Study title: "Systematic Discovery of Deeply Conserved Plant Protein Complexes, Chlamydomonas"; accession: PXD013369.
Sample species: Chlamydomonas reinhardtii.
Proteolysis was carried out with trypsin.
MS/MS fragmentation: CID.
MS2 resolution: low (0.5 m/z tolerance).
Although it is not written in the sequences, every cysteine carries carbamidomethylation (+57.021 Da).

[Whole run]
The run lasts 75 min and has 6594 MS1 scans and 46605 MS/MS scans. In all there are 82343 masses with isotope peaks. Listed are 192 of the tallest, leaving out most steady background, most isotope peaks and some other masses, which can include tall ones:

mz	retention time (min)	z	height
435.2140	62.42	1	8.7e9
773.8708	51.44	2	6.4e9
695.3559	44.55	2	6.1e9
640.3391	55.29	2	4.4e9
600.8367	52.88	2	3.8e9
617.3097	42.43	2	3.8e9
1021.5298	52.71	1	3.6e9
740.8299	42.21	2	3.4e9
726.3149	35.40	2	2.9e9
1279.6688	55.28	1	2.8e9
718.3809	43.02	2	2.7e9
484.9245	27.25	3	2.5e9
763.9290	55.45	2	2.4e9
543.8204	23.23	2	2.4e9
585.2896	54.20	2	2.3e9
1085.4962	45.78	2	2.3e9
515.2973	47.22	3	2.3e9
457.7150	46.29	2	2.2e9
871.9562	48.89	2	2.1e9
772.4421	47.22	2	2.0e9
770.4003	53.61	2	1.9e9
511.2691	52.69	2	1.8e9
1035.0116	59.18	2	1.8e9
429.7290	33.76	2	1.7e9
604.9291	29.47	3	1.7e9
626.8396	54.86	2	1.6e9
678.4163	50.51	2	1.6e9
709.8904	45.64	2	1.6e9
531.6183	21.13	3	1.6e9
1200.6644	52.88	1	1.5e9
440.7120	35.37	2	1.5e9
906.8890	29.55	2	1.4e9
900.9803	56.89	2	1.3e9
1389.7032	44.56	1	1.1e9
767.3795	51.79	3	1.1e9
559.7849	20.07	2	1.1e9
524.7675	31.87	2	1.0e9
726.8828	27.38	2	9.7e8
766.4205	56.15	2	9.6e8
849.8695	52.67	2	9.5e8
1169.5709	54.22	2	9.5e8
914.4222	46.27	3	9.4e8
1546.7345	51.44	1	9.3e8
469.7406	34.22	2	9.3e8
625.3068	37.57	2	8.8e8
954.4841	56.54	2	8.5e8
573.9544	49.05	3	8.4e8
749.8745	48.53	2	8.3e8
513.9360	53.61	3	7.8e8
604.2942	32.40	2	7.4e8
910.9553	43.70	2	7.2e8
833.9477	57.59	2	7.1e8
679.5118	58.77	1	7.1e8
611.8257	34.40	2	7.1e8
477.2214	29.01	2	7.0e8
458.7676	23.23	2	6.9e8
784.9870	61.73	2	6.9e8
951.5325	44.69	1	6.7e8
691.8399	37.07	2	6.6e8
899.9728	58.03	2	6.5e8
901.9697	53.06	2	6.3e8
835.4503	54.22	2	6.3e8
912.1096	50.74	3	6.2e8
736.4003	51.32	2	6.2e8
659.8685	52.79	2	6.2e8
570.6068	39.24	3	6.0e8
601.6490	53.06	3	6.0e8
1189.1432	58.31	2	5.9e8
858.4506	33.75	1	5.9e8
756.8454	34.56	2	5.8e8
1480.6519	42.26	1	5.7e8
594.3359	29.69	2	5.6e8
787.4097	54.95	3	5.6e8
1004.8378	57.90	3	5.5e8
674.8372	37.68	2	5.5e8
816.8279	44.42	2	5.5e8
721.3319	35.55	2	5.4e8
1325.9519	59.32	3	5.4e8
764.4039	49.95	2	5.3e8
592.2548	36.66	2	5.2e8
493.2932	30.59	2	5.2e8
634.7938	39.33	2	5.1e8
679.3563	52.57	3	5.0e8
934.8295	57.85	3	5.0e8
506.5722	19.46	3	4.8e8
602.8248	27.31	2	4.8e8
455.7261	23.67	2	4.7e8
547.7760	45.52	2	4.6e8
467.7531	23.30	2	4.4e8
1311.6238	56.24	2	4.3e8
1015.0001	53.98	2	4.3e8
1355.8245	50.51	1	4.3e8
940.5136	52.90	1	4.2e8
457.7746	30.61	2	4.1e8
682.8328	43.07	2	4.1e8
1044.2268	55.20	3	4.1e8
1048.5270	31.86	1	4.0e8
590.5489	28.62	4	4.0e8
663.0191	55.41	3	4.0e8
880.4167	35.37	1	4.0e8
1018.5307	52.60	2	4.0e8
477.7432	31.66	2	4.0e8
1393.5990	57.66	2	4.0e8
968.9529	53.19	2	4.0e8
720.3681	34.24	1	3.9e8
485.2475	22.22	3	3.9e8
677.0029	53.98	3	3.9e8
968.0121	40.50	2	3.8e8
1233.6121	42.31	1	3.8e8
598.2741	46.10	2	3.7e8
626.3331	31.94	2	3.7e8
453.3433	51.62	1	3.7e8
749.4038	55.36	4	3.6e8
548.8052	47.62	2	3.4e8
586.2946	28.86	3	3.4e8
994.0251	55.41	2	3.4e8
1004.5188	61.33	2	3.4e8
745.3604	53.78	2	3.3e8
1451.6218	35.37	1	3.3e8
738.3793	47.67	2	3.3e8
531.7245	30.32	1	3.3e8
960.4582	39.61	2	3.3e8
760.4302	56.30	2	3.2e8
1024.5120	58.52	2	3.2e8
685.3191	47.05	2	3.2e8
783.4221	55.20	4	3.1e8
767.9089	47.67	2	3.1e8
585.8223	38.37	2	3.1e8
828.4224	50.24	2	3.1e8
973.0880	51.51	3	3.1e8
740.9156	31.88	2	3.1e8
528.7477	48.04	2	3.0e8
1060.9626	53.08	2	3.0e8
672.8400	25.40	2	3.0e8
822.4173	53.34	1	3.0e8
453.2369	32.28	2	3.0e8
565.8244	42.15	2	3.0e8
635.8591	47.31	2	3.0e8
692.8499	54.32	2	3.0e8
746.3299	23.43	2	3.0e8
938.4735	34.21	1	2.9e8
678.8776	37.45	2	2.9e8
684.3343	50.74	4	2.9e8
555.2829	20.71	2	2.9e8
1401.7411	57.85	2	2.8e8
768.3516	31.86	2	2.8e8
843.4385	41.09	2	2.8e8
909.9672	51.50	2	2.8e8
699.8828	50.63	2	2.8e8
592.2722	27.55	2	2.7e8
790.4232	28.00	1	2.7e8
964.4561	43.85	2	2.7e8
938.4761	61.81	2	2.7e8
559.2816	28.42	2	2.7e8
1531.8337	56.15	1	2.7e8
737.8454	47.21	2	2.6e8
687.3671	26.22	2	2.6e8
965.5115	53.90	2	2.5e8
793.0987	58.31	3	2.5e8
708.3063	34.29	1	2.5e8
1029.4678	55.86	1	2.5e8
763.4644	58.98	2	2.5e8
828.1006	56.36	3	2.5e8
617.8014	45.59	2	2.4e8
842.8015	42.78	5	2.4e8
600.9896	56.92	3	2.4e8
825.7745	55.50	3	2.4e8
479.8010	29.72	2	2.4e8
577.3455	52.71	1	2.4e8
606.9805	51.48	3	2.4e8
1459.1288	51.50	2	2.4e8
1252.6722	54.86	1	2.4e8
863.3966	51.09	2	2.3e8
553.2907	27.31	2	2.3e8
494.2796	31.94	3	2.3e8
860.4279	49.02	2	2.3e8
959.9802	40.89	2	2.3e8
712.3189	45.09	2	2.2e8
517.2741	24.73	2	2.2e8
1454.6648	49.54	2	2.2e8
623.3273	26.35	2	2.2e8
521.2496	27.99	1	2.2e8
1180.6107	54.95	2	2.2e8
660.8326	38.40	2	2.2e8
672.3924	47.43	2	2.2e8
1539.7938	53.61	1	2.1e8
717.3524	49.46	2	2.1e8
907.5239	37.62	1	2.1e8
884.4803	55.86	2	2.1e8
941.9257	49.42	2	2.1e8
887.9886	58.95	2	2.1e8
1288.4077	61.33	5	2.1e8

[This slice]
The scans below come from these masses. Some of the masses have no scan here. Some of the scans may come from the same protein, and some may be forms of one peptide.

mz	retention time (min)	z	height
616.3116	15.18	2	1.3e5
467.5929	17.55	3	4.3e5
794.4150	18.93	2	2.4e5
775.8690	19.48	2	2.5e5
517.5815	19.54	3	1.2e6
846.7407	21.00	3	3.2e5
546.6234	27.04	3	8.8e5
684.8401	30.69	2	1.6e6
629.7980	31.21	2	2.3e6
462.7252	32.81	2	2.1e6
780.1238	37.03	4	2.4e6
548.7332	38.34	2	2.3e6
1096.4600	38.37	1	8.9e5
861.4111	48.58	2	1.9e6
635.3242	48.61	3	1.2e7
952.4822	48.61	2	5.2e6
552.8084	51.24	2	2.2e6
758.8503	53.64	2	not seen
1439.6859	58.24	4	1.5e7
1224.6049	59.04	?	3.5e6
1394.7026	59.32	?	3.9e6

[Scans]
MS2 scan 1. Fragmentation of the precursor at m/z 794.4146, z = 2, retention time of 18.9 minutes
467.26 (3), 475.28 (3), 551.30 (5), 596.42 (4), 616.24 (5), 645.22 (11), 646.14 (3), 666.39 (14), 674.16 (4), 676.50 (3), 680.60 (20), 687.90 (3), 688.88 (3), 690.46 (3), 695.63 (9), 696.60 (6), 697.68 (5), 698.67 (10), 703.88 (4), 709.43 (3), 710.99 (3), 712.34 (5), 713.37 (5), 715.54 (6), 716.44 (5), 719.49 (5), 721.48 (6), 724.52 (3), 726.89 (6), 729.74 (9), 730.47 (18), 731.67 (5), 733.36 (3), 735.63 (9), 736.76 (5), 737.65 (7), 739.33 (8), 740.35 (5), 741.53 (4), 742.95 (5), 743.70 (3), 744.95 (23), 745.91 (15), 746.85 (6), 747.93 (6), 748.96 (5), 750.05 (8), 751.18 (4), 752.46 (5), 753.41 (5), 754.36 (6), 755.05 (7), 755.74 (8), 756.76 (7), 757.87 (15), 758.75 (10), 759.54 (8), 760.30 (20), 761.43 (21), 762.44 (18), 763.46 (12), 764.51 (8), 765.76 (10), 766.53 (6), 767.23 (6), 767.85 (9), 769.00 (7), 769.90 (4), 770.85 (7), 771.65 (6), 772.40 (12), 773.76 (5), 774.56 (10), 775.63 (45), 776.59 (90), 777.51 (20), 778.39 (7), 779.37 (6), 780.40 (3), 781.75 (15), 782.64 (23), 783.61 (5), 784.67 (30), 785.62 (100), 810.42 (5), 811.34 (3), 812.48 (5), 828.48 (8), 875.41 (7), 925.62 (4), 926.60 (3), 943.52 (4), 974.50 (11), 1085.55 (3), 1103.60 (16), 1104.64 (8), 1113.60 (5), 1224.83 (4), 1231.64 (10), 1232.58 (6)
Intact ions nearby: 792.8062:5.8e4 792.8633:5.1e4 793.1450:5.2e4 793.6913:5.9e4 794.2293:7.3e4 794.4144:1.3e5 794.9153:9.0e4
What it could be:
* EVKKEVDDAVEQAK (confidence 99%)
Peak labels:
mz,ion
467.26,b4-H2O
475.28,y4
596.42,b5-H2O
645.22,y6
646.14,y6 M+1
680.60,y12 2+
713.37,b6
760.30,y7
785.62,parent-H2O 2+
810.42,b7-H2O
828.48,b7
875.41,y8
943.52,b8
974.50,y9
1103.60,y10
1104.64,y10 M+1
1113.60,b10
1231.64,y11
1232.58,y11 M+1

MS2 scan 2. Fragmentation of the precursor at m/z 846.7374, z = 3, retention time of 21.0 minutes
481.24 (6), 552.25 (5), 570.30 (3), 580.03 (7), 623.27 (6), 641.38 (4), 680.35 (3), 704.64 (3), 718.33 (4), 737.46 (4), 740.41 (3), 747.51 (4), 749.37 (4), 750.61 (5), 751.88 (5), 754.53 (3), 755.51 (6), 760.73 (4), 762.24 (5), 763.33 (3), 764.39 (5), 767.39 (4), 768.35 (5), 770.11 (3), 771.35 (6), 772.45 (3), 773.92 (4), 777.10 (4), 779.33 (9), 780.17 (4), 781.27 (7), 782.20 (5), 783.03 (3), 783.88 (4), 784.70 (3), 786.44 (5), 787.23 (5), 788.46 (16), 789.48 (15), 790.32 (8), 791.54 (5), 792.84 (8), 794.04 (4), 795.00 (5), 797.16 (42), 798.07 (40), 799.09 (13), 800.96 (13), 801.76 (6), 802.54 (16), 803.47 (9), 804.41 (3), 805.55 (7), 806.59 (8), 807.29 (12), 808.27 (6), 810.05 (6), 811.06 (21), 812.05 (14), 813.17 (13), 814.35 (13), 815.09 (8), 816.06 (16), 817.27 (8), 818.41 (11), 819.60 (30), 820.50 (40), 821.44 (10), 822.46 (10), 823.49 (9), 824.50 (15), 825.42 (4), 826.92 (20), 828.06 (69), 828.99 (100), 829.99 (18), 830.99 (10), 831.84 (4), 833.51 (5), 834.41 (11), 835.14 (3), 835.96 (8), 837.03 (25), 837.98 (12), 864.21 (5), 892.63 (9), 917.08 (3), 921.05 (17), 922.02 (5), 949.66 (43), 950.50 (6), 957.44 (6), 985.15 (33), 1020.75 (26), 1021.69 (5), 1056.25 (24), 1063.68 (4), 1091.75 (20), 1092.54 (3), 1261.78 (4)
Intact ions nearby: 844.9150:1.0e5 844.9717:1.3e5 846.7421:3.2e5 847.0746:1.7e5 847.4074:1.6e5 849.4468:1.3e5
What it could be:
* GGGGGAAAAAGGGAGGGAEGAAKPLGGAENGSR (confidence 90%)
Peak labels:
mz,ion
481.24,b8-H2O
570.30,b9
641.38,b10
828.06,y32 3+ or y19 2+
892.63,y21 2+
921.05,y22 2+
949.66,y23 2+
957.44,y10
985.15,y24 2+
1020.75,y25 2+
1056.25,y26 2+
1091.75,y27 2+

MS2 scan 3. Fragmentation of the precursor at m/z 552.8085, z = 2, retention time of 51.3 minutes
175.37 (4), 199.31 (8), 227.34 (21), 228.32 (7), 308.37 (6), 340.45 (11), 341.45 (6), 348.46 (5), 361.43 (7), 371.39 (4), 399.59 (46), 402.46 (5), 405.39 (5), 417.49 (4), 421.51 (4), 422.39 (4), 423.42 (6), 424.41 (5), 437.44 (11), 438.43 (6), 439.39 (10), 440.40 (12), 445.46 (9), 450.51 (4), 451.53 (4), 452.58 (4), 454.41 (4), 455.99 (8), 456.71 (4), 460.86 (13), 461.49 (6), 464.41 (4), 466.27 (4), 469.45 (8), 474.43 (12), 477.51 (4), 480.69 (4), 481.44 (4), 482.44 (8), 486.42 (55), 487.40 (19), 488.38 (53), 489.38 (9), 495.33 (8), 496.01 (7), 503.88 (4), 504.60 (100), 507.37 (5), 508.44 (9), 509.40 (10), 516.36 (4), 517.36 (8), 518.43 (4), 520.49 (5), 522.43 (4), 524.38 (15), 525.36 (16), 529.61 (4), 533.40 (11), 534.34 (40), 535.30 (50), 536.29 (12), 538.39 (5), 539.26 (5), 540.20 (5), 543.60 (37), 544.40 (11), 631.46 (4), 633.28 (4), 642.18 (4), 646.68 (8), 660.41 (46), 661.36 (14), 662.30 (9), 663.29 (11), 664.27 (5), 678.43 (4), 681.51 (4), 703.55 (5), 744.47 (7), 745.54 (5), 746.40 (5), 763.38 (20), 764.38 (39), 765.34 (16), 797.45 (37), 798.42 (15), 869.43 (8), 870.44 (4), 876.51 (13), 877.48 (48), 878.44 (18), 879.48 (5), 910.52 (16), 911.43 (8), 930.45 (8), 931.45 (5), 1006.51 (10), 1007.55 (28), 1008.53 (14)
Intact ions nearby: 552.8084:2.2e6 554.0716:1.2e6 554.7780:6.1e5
What it could be:
* PPLHWLWR (confidence 99%)
Peak labels:
mz,ion
399.59,y5 2+
445.46,b4
455.99,y6 2+
474.43,y3
504.60,y7 2+
543.60,parent-H2O 2+
631.46,b5
660.41,y4
661.36,y4 M+1
744.47,b6
745.54,b6 M+1
797.45,y5
798.42,y5 M+1
910.52,y6
911.43,y6 M+1
930.45,b7
931.45,b7 M+1
1007.55,y7
1008.53,y7 M+1

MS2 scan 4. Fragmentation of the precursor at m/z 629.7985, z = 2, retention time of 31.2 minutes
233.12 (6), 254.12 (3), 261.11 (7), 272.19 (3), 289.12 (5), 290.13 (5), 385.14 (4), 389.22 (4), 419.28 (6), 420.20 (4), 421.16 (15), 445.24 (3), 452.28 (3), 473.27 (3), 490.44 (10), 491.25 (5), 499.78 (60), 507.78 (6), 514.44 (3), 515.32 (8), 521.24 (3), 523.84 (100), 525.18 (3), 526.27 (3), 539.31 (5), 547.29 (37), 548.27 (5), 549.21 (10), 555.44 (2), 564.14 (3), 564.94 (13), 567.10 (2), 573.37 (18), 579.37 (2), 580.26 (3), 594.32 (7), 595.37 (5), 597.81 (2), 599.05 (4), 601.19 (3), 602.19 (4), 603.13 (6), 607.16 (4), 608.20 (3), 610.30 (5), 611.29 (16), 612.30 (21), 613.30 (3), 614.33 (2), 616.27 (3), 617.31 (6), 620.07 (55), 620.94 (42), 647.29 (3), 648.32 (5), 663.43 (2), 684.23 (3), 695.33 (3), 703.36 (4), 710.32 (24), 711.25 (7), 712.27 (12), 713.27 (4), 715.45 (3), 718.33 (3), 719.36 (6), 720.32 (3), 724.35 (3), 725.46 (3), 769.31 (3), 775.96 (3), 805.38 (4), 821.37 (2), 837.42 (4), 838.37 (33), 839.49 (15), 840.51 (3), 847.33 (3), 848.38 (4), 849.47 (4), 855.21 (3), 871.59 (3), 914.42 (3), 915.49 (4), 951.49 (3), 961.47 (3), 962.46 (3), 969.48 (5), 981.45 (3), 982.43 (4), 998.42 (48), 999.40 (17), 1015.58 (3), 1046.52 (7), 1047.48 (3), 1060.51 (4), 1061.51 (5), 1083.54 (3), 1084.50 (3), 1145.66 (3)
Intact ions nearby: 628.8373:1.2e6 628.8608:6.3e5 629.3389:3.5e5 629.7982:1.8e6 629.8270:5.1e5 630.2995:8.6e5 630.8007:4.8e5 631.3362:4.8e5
What it could be:
* IFCQYGTVDR (confidence 99%)
Peak labels:
mz,ion
233.12,a2
261.11,b2
290.13,y2
389.22,y3
421.16,b3
499.78,y8 2+
521.24,a4
547.29,y5
548.27,y5 M+1
549.21,b4
573.37,y9 2+
695.33,b5-NH3
710.32,y6
711.25,y6 M+1
712.27,b5
713.27,b5 M+1
769.31,b6
821.37,y7-NH3
838.37,y7
839.49,y7 M+1
951.49,b8-H2O
969.48,b8
998.42,y8
999.40,y8 M+1

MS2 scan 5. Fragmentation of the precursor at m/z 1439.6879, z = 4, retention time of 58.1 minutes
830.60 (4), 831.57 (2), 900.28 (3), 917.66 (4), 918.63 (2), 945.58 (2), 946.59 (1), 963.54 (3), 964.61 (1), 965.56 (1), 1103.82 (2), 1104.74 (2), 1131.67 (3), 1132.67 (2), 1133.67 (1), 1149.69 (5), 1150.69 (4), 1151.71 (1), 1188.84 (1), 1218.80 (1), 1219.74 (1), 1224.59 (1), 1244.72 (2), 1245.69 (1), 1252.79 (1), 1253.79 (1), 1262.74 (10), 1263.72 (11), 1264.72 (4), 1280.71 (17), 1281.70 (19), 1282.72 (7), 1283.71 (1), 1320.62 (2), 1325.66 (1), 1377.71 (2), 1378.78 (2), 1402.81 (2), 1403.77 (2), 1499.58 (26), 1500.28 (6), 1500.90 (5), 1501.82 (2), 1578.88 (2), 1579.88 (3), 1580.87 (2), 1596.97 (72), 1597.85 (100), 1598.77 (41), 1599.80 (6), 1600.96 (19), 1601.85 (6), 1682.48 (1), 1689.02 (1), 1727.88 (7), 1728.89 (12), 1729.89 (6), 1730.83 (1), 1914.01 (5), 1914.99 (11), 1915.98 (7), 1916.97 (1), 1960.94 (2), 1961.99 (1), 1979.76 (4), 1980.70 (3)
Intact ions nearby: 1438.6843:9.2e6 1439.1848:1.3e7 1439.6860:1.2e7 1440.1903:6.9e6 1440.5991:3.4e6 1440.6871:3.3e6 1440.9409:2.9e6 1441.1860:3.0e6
What it could be: unknown

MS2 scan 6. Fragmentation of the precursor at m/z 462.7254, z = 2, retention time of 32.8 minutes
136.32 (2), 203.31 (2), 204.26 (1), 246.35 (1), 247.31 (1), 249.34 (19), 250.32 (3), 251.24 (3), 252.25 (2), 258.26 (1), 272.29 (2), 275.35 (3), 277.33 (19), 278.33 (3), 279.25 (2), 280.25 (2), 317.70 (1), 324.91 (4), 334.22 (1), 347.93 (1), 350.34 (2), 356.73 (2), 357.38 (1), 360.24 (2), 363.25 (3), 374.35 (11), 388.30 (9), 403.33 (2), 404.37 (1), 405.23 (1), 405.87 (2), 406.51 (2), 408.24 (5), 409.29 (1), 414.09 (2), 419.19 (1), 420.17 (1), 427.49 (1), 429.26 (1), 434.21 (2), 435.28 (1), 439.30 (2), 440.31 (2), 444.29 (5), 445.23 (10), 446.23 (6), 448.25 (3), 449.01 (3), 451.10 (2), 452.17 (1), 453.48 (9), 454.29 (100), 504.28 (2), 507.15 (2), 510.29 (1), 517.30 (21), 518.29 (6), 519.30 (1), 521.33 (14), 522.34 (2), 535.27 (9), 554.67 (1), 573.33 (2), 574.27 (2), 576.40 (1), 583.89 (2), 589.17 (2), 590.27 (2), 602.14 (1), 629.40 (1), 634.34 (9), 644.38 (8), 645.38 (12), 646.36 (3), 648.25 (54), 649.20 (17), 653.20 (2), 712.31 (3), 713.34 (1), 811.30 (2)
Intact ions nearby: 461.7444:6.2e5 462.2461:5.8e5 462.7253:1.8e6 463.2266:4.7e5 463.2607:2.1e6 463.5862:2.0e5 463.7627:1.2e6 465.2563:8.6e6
What it could be:
* LYMGGMPR (confidence 90%)
Peak labels:
mz,ion
249.34,a2
272.29,y2
277.33,b2
324.91,y6 2+
408.24,b3
409.29,b3 M+1
517.30,y5
518.29,y5 M+1
648.25,y6
649.20,y6 M+1

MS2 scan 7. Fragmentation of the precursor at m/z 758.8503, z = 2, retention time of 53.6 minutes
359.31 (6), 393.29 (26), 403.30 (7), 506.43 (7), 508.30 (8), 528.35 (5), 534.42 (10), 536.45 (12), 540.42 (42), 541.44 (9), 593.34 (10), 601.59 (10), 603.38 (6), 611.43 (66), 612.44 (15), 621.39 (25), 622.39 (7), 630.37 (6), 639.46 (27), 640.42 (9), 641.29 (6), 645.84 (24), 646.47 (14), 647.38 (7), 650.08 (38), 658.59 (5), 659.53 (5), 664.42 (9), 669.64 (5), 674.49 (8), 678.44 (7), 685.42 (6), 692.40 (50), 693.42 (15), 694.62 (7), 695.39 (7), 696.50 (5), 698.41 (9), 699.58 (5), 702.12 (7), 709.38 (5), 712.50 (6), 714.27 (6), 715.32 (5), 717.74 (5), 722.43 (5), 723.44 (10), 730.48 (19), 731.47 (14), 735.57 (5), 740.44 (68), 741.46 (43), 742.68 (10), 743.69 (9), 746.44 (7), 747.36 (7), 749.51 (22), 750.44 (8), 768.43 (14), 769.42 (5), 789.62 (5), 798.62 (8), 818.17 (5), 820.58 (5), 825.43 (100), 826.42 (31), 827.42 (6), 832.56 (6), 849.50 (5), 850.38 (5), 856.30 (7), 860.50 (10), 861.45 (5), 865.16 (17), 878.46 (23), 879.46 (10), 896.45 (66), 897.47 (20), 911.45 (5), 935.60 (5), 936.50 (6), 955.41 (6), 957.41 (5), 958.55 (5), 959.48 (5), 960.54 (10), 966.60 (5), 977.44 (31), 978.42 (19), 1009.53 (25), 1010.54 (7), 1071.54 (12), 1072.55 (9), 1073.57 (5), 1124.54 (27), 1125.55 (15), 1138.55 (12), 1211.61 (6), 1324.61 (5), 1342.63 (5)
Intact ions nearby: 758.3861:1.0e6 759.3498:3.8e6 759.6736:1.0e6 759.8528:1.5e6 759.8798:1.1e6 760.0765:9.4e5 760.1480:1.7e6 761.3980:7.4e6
What it could be:
* AFCELAGEVFSMR (confidence 99%)
Peak labels:
mz,ion
393.29,y3
508.30,b4
540.42,y4
541.44,y4 M+1
593.34,a5
603.38,b5-H2O
621.39,b5
639.46,y5
640.42,y5 M+1
650.08,y11 2+
664.42,a6
674.49,b6-H2O
692.40,b6
693.42,b6 M+1
723.44,y12 2+
749.51,b7
768.43,y6
769.42,y6 M+1
825.43,y7
826.42,y7 M+1
860.50,b8-H2O
861.45,b8-H2O M+1
878.46,b8
879.46,b8 M+1
896.45,y8
897.47,y8 M+1
959.48,b9-H2O
977.44,b9
978.42,b9 M+1
1009.53,y9
1010.54,y9 M+1
1124.54,b10
1125.55,b10 M+1
1138.55,y10
1211.61,b11
1324.61,b12-H2O
1342.63,b12

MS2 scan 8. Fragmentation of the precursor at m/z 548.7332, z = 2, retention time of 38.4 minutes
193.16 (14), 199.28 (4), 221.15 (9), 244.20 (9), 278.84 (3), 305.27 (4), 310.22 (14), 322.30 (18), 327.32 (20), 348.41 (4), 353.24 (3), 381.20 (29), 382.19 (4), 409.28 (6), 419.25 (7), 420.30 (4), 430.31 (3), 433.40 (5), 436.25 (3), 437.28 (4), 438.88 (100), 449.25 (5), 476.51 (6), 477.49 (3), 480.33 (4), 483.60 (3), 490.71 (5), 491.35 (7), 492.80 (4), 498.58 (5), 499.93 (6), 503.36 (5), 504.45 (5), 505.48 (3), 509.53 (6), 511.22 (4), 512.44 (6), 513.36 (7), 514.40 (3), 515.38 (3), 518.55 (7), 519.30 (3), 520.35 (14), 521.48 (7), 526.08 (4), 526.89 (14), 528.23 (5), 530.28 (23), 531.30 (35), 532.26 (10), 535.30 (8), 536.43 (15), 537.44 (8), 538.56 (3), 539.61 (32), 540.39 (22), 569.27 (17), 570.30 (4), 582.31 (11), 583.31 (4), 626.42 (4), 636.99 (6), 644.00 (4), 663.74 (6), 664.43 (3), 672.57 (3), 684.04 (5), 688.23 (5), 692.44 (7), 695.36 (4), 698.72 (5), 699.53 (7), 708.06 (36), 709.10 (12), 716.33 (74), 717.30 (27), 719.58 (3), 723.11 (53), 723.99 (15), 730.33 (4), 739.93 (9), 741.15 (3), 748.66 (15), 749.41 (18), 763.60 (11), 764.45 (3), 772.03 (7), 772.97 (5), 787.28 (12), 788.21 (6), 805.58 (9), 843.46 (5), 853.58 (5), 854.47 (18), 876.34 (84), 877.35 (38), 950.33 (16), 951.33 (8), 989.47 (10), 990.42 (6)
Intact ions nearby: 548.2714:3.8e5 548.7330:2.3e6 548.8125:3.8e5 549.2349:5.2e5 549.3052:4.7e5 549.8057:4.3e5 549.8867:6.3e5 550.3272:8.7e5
What it could be:
* GYCFCVYK (confidence 99%)
Peak labels:
mz,ion
193.16,a2
221.15,b2
310.22,y2
381.20,b3
382.19,b3 M+1
409.28,y3
438.88,y6 2+
520.35,y7 2+
528.23,b4
539.61,parent-H2O 2+
569.27,y4
570.30,y4 M+1
688.23,b5
716.33,y5
717.30,y5 M+1
787.28,b6
788.21,b6 M+1
876.34,y6
877.35,y6 M+1
950.33,b7
951.33,b7 M+1

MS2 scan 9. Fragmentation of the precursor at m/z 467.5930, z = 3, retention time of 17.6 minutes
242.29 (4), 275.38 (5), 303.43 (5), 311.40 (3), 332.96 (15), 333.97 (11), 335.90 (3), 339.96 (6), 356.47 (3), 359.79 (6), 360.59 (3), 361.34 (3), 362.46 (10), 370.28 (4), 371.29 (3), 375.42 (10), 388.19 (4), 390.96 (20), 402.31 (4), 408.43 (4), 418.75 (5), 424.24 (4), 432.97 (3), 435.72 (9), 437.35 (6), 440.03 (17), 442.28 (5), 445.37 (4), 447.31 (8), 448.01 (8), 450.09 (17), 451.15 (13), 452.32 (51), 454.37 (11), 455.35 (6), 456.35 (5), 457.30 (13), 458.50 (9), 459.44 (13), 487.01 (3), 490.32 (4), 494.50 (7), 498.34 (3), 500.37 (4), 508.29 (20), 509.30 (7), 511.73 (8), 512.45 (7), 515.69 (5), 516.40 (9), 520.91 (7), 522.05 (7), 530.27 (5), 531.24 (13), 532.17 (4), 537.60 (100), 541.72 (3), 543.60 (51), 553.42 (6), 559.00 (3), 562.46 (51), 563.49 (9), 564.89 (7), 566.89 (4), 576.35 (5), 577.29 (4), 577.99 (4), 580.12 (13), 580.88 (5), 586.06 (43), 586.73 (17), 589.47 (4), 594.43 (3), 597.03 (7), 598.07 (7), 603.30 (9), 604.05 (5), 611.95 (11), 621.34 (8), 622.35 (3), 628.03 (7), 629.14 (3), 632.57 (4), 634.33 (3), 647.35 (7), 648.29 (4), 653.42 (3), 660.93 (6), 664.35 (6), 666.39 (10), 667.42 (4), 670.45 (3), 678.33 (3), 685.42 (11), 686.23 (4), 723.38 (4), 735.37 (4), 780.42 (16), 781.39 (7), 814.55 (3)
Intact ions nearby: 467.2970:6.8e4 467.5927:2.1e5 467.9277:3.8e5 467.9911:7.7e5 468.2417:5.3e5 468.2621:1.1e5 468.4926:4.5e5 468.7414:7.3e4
What it could be:
* HAVEALGGPAHITK (confidence 99%)
Peak labels:
mz,ion
361.34,y3
362.46,y7 2+
390.96,y8 2+
447.31,y9 2+
452.32,b10 2+
498.34,y4
508.29,b5
509.30,b5 M+1
603.30,b6-H2O
621.34,b6
622.35,b6 M+1
666.39,y6
667.42,y6 M+1
678.33,b7
723.38,y7
735.37,b8
780.42,y8
781.39,y8 M+1

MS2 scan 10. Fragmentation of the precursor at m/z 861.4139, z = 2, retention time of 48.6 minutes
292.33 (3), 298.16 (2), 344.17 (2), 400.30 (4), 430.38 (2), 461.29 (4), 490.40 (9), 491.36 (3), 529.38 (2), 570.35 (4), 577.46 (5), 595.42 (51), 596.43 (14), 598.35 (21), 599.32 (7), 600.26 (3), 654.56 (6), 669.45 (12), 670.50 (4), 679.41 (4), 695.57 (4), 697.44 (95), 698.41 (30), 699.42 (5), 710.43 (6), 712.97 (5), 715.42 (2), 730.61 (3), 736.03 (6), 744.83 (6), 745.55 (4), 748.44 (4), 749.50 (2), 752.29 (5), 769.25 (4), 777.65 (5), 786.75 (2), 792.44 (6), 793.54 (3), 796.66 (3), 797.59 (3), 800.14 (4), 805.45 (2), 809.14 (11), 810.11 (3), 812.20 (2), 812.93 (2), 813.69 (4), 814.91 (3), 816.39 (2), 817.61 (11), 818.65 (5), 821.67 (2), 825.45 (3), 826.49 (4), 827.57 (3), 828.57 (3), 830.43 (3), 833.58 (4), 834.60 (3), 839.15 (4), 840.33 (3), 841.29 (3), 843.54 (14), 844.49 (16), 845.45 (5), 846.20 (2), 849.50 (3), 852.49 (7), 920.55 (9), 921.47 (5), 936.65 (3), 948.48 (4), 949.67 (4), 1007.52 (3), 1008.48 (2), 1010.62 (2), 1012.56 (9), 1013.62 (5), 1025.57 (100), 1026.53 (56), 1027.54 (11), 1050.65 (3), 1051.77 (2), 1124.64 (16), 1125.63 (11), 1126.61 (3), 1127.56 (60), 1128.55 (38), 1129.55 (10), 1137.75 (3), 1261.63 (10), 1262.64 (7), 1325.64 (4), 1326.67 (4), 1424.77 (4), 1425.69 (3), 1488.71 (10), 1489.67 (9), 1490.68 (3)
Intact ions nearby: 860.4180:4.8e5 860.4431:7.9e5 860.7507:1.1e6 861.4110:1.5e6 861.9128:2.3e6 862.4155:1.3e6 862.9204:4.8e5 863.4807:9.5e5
What it could be:
* PAEYHVPAFDPTYKS (confidence 99%)
Peak labels:
mz,ion
298.16,b3
461.29,b4
570.35,a5
577.46,y5-H2O
595.42,y5
596.43,y5 M+1
598.35,b5
599.32,b5 M+1
669.45,a6
679.41,b6-H2O
697.44,b6
698.41,b6 M+1
710.43,y6
809.14,b14 2+
1007.52,y9-H2O
1012.56,b9
1013.62,b9 M+1
1025.57,y9
1026.53,y9 M+1
1124.64,y10
1125.63,y10 M+1
1127.56,b10
1128.55,b10 M+1
1261.63,y11
1262.64,y11 M+1
1325.64,b12
1326.67,b12 M+1
1424.77,y12
1425.69,y12 M+1
1488.71,b13
1489.67,b13 M+1

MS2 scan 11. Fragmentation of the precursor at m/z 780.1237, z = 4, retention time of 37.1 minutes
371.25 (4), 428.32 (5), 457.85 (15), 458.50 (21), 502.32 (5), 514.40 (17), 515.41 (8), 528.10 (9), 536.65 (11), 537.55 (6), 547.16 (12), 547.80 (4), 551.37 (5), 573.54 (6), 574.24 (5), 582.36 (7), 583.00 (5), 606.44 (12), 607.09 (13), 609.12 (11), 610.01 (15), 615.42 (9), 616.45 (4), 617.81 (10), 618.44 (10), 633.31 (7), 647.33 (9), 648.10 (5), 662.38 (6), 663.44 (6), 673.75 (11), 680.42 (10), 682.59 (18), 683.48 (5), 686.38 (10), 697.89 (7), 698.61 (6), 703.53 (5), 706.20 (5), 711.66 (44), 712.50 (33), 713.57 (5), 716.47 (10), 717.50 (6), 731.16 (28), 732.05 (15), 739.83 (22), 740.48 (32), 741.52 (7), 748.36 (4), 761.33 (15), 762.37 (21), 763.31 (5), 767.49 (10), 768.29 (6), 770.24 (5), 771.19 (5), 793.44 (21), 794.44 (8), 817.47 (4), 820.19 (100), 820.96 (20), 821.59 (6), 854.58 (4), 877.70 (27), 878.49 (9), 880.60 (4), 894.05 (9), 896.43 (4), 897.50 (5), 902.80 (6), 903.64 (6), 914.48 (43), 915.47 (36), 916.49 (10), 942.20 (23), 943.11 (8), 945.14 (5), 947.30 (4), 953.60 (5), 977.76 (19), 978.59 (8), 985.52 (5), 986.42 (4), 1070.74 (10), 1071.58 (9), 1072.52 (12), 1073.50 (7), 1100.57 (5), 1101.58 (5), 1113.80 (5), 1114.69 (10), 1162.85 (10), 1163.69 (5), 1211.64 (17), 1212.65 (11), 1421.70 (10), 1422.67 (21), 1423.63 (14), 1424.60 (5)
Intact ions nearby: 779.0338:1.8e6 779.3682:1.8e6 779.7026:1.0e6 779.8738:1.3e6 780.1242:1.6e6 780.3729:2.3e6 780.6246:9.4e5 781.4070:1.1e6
What it could be:
* QRHEELPSGEAEDPMAQPPHGTEVFISK selected as M+1 (confidence 98%)
Peak labels:
mz,ion
547.16,y15 3+
551.37,b4
606.44,y11 2+
617.81,b11 2+
662.38,b5-H2O
680.42,b5
682.59,b12 2+
739.83,b13 2+
793.44,b6
794.44,b6 M+1
820.19,y15 2+
877.70,y16 2+
942.20,y17 2+
953.60,b17 2+
977.76,y18 2+ or b8
1070.74,y20 2+
1114.69,y10
1162.85,y22 2+
1211.64,y11
1212.65,y11 M+1

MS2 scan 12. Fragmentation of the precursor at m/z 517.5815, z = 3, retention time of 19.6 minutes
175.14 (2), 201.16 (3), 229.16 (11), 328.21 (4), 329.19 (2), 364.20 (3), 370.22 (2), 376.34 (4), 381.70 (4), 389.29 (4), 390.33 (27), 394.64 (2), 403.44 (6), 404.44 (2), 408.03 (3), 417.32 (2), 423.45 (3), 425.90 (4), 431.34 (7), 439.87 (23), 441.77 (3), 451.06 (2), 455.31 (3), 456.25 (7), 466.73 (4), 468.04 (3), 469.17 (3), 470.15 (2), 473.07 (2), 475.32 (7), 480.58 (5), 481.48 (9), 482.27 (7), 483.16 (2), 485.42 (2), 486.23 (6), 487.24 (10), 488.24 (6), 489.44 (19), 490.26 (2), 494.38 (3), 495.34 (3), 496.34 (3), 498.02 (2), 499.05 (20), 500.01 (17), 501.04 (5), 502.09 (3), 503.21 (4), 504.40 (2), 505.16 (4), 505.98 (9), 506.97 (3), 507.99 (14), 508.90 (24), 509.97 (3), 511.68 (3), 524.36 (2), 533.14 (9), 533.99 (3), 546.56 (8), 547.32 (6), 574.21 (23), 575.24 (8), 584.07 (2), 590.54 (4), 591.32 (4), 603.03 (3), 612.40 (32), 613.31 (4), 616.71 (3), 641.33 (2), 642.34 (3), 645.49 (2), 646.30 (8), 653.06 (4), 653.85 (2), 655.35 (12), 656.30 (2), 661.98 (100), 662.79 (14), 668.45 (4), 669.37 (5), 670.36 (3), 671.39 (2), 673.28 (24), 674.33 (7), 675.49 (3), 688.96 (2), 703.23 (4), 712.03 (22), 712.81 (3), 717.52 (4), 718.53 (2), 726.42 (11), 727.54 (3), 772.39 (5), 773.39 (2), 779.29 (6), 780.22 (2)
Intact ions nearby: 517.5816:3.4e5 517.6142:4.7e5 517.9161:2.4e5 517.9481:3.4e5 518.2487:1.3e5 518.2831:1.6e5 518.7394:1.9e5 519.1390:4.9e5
What it could be:
* VEVMMDKETNQAR (confidence 99%)
Peak labels:
mz,ion
175.14,y1
229.16,b2
328.21,b3
481.48,y8 2+
612.40,y10 2+
661.98,y11 2+
726.42,y12 2+

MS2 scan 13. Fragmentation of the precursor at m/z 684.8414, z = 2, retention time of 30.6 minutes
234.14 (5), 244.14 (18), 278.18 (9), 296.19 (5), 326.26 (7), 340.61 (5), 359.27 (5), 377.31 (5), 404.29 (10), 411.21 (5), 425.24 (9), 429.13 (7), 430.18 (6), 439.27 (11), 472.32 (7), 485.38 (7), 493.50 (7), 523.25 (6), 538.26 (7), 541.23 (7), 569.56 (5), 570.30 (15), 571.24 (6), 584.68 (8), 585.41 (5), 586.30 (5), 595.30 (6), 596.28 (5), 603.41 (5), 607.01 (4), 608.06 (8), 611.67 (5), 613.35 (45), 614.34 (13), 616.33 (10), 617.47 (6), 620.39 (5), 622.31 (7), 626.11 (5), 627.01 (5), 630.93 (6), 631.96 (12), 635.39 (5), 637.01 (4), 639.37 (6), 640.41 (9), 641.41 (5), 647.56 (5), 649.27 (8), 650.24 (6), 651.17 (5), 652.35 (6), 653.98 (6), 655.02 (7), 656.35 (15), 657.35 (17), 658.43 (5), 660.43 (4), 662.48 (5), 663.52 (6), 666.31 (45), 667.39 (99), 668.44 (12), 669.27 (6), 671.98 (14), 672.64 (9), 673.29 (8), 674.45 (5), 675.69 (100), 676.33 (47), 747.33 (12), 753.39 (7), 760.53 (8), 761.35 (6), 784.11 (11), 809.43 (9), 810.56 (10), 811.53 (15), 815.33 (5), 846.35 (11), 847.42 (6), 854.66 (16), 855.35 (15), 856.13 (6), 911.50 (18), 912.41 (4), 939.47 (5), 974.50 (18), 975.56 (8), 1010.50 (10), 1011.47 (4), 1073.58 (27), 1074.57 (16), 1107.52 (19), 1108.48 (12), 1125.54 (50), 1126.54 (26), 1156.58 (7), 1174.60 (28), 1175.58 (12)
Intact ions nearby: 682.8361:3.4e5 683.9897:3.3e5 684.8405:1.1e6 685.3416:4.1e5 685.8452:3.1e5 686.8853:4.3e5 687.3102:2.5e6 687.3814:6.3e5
What it could be:
* GHTVQVMWADPK (confidence 99%)
Peak labels:
mz,ion
244.14,y2
278.18,b3-H2O
296.19,b3
359.27,y3
523.25,b5
616.33,y5
617.47,y5 M+1
622.31,b6
656.35,y11 2+
675.69,parent-H2O 2+
747.33,y6
753.39,b7
846.35,y7
847.42,y7 M+1
911.50,a8
939.47,b8
974.50,y8
975.56,y8 M+1
1010.50,b9
1011.47,b9 M+1
1073.58,y9
1074.57,y9 M+1
1107.52,b10-H2O
1125.54,b10
1126.54,b10 M+1
1156.58,y10-H2O
1174.60,y10
1175.58,y10 M+1

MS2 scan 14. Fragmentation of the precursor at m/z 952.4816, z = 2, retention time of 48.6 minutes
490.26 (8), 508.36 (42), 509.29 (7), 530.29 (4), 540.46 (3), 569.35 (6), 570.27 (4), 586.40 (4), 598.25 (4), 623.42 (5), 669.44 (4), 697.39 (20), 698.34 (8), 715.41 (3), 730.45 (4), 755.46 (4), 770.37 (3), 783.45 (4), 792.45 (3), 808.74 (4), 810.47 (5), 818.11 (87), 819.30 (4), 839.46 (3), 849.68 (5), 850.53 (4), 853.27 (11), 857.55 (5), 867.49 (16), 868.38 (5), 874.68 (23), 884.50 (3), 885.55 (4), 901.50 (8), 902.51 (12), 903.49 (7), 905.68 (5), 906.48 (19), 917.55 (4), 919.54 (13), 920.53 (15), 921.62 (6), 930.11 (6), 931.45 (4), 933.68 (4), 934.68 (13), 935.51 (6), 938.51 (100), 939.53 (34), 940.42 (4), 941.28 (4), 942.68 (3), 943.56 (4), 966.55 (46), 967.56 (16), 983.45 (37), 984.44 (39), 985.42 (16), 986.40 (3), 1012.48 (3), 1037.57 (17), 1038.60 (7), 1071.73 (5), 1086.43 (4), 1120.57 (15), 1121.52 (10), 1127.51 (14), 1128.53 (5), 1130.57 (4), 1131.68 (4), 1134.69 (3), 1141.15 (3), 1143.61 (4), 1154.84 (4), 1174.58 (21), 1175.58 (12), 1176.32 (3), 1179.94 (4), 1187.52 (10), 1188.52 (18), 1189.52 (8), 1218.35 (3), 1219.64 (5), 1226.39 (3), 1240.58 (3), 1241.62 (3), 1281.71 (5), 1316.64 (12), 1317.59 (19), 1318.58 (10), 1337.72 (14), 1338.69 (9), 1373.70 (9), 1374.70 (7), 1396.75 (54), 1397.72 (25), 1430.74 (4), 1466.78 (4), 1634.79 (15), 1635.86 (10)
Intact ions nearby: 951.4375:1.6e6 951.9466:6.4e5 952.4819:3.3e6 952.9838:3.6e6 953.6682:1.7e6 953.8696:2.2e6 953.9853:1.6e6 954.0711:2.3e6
What it could be:
* GVLPAEYHVPAFDPTYK (confidence 99%)
Peak labels:
mz,ion
490.26,y4-H2O
508.36,y4
509.29,y4 M+1
623.42,y5
730.45,b7
770.37,y6
818.11,y14 2+
839.46,a8
867.49,b8
868.38,b8 M+1
874.68,y15 2+
920.53,y8-H2O
921.62,y8-H2O M+1
938.51,y8
939.53,y8 M+1
943.56,parent-H2O 2+
966.55,b9
967.56,b9 M+1
1037.57,y9
1038.60,y9 M+1
1134.69,b11
1174.58,y10
1175.58,y10 M+1
1281.71,b12
1337.72,y11
1338.69,y11 M+1
1396.75,b13
1397.72,b13 M+1
1466.78,y12
1634.79,y14
1635.86,y14 M+1

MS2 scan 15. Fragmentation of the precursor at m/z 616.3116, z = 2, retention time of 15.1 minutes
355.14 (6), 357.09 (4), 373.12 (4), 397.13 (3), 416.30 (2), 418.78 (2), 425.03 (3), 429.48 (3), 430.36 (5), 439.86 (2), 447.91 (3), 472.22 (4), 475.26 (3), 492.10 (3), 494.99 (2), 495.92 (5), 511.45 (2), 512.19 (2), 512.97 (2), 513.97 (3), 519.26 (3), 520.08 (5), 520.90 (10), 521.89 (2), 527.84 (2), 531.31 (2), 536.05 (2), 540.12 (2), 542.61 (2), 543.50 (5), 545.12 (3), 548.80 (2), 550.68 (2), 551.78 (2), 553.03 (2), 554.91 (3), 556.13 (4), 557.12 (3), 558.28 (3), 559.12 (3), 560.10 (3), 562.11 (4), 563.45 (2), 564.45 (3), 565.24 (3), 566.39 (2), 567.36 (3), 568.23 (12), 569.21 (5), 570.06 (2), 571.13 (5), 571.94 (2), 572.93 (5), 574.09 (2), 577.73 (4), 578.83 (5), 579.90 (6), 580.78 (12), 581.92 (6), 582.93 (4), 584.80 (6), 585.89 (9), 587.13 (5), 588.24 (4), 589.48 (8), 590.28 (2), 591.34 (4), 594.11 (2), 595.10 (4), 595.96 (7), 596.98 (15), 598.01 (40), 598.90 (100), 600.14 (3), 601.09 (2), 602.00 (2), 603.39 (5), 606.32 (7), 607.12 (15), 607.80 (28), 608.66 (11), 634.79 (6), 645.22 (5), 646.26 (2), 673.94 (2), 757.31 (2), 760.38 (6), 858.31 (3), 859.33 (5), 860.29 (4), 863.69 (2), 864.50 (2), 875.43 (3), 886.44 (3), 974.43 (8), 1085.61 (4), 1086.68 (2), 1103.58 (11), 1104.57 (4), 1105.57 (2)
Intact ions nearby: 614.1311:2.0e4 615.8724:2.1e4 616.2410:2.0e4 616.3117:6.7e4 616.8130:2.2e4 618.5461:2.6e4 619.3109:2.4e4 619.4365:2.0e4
Compared with scan 1, this peptide measures about 356.21 Da lighter. Recurring here: that scan's y4, y7, y8, y9 and y10. Moved by the same mass: scan 1's b6 to 357.09 (b3 here), b7 to 472.22 (b4 here).
What it could be:
* KEVDDAVEQAK (confidence 99%)
Peak labels:
mz,ion
357.09,b3
472.22,b4
475.26,y4
607.12,parent-H2O 2+
760.38,y7
875.43,y8
886.44,b8
974.43,y9
1103.58,y10
1104.57,y10 M+1

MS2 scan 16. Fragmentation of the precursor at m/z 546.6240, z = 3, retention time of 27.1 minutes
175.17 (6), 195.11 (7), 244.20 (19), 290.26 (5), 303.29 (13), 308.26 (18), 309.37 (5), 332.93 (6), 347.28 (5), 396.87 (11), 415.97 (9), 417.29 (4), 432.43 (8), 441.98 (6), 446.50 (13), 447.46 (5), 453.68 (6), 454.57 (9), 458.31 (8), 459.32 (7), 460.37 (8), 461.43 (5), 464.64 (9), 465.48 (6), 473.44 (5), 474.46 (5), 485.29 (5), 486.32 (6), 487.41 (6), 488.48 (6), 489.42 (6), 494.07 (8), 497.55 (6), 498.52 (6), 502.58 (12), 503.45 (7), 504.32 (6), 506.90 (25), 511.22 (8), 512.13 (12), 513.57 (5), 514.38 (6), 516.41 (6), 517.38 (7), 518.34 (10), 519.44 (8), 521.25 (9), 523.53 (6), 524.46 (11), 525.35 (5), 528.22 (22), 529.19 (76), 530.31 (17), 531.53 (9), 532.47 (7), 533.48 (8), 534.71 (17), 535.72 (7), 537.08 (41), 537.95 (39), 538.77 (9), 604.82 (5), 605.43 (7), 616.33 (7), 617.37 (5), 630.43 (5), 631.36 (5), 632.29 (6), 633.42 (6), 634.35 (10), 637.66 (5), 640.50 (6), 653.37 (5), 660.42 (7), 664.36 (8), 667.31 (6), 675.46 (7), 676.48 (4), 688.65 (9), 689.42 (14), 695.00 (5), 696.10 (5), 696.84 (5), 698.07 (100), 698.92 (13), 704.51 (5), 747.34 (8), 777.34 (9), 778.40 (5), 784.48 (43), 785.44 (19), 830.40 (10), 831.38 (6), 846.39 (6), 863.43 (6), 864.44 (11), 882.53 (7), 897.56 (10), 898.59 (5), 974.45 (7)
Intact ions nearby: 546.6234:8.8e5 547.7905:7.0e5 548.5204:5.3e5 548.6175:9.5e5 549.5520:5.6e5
Relative to scan 13, this peptide measures about 269.18 Da heavier. The peaks in common include scan 13's y2, y5, y6, y7 and y8.
What it could be:
* LRGHTVQVMWADPK (confidence 99%)
Peak labels:
mz,ion
244.20,y2
396.87,b7 2+
446.50,b8 2+
512.13,b9 2+
537.08,y9 2+
616.33,y5
664.36,b6
698.07,b12 2+
747.34,y6
846.39,y7
974.45,y8

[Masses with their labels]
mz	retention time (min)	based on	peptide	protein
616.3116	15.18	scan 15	KEVDDAVEQAK	Pyruvate dehydrogenase E1 component subunit alpha (A0A2K3DKC3)
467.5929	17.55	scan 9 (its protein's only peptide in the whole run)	HAVEALGGPAHITK	Metalloenzyme domain-containing protein (A0A2K3D4L5) (rests on one peptide)
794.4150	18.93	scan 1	EVKKEVDDAVEQAK	Pyruvate dehydrogenase E1 component subunit alpha (A0A2K3DKC3)
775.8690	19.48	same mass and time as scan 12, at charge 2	VEVMMDKETNQAR	RRM domain-containing protein (A0A2K3DWY6)
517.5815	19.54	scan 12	VEVMMDKETNQAR	RRM domain-containing protein (A0A2K3DWY6)
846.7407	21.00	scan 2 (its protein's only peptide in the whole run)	GGGGGAAAAAGGGAGGGAEGAAKPLGGAENGSR	DNA-directed DNA polymerase family A palm domain-containing protein (A0A2K3DGR3) (rests on one peptide)
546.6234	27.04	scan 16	LRGHTVQVMWADPK	RRM domain-containing protein (A0A2K3DWY6)
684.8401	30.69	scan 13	GHTVQVMWADPK	RRM domain-containing protein (A0A2K3DWY6)
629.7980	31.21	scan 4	IFCQYGTVDR	RRM domain-containing protein (A0A2K3DWY6)
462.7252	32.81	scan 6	LYMGGMPR	RRM domain-containing protein (A0A2K3DWY6)
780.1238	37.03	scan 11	QRHEELPSGEAEDPMAQPPHGTEVFISK selected as M+1	RRM domain-containing protein (A0A2K3DWY6)
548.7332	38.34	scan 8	GYCFCVYK	RRM domain-containing protein (A0A2K3DWY6)
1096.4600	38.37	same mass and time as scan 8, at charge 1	GYCFCVYK	RRM domain-containing protein (A0A2K3DWY6)
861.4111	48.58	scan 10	PAEYHVPAFDPTYKS	Pyruvate dehydrogenase E1 component subunit alpha (A0A2K3DKC3)
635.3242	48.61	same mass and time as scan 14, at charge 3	GVLPAEYHVPAFDPTYK	Pyruvate dehydrogenase E1 component subunit alpha (A0A2K3DKC3)
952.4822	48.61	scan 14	GVLPAEYHVPAFDPTYK	Pyruvate dehydrogenase E1 component subunit alpha (A0A2K3DKC3)
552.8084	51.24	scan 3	PPLHWLWR	Pyruvate dehydrogenase E1 component subunit alpha (A0A2K3DKC3)
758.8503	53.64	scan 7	AFCELAGEVFSMR	RRM domain-containing protein (A0A2K3DWY6)
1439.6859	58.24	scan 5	unknown	-
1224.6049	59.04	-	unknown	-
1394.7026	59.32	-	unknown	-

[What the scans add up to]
- Scans 1, 3, 10, 14 and 15: 5 peptides of Pyruvate dehydrogenase E1 component subunit alpha (CHLRE_07g337650v5, A0A2K3DKC3). These scans cover residues 341-354, 359-366 and 379-396 of its 396 residues.
- Scans 4, 6, 7, 8, 11, 12, 13 and 16: 8 peptides of RRM domain-containing protein (CHLRE_03g169150v5, A0A2K3DWY6). These scans cover residues 87-114, 126-138, 150-157, 193-200, 221-233, 260-273 and 302-311 of its 811 residues.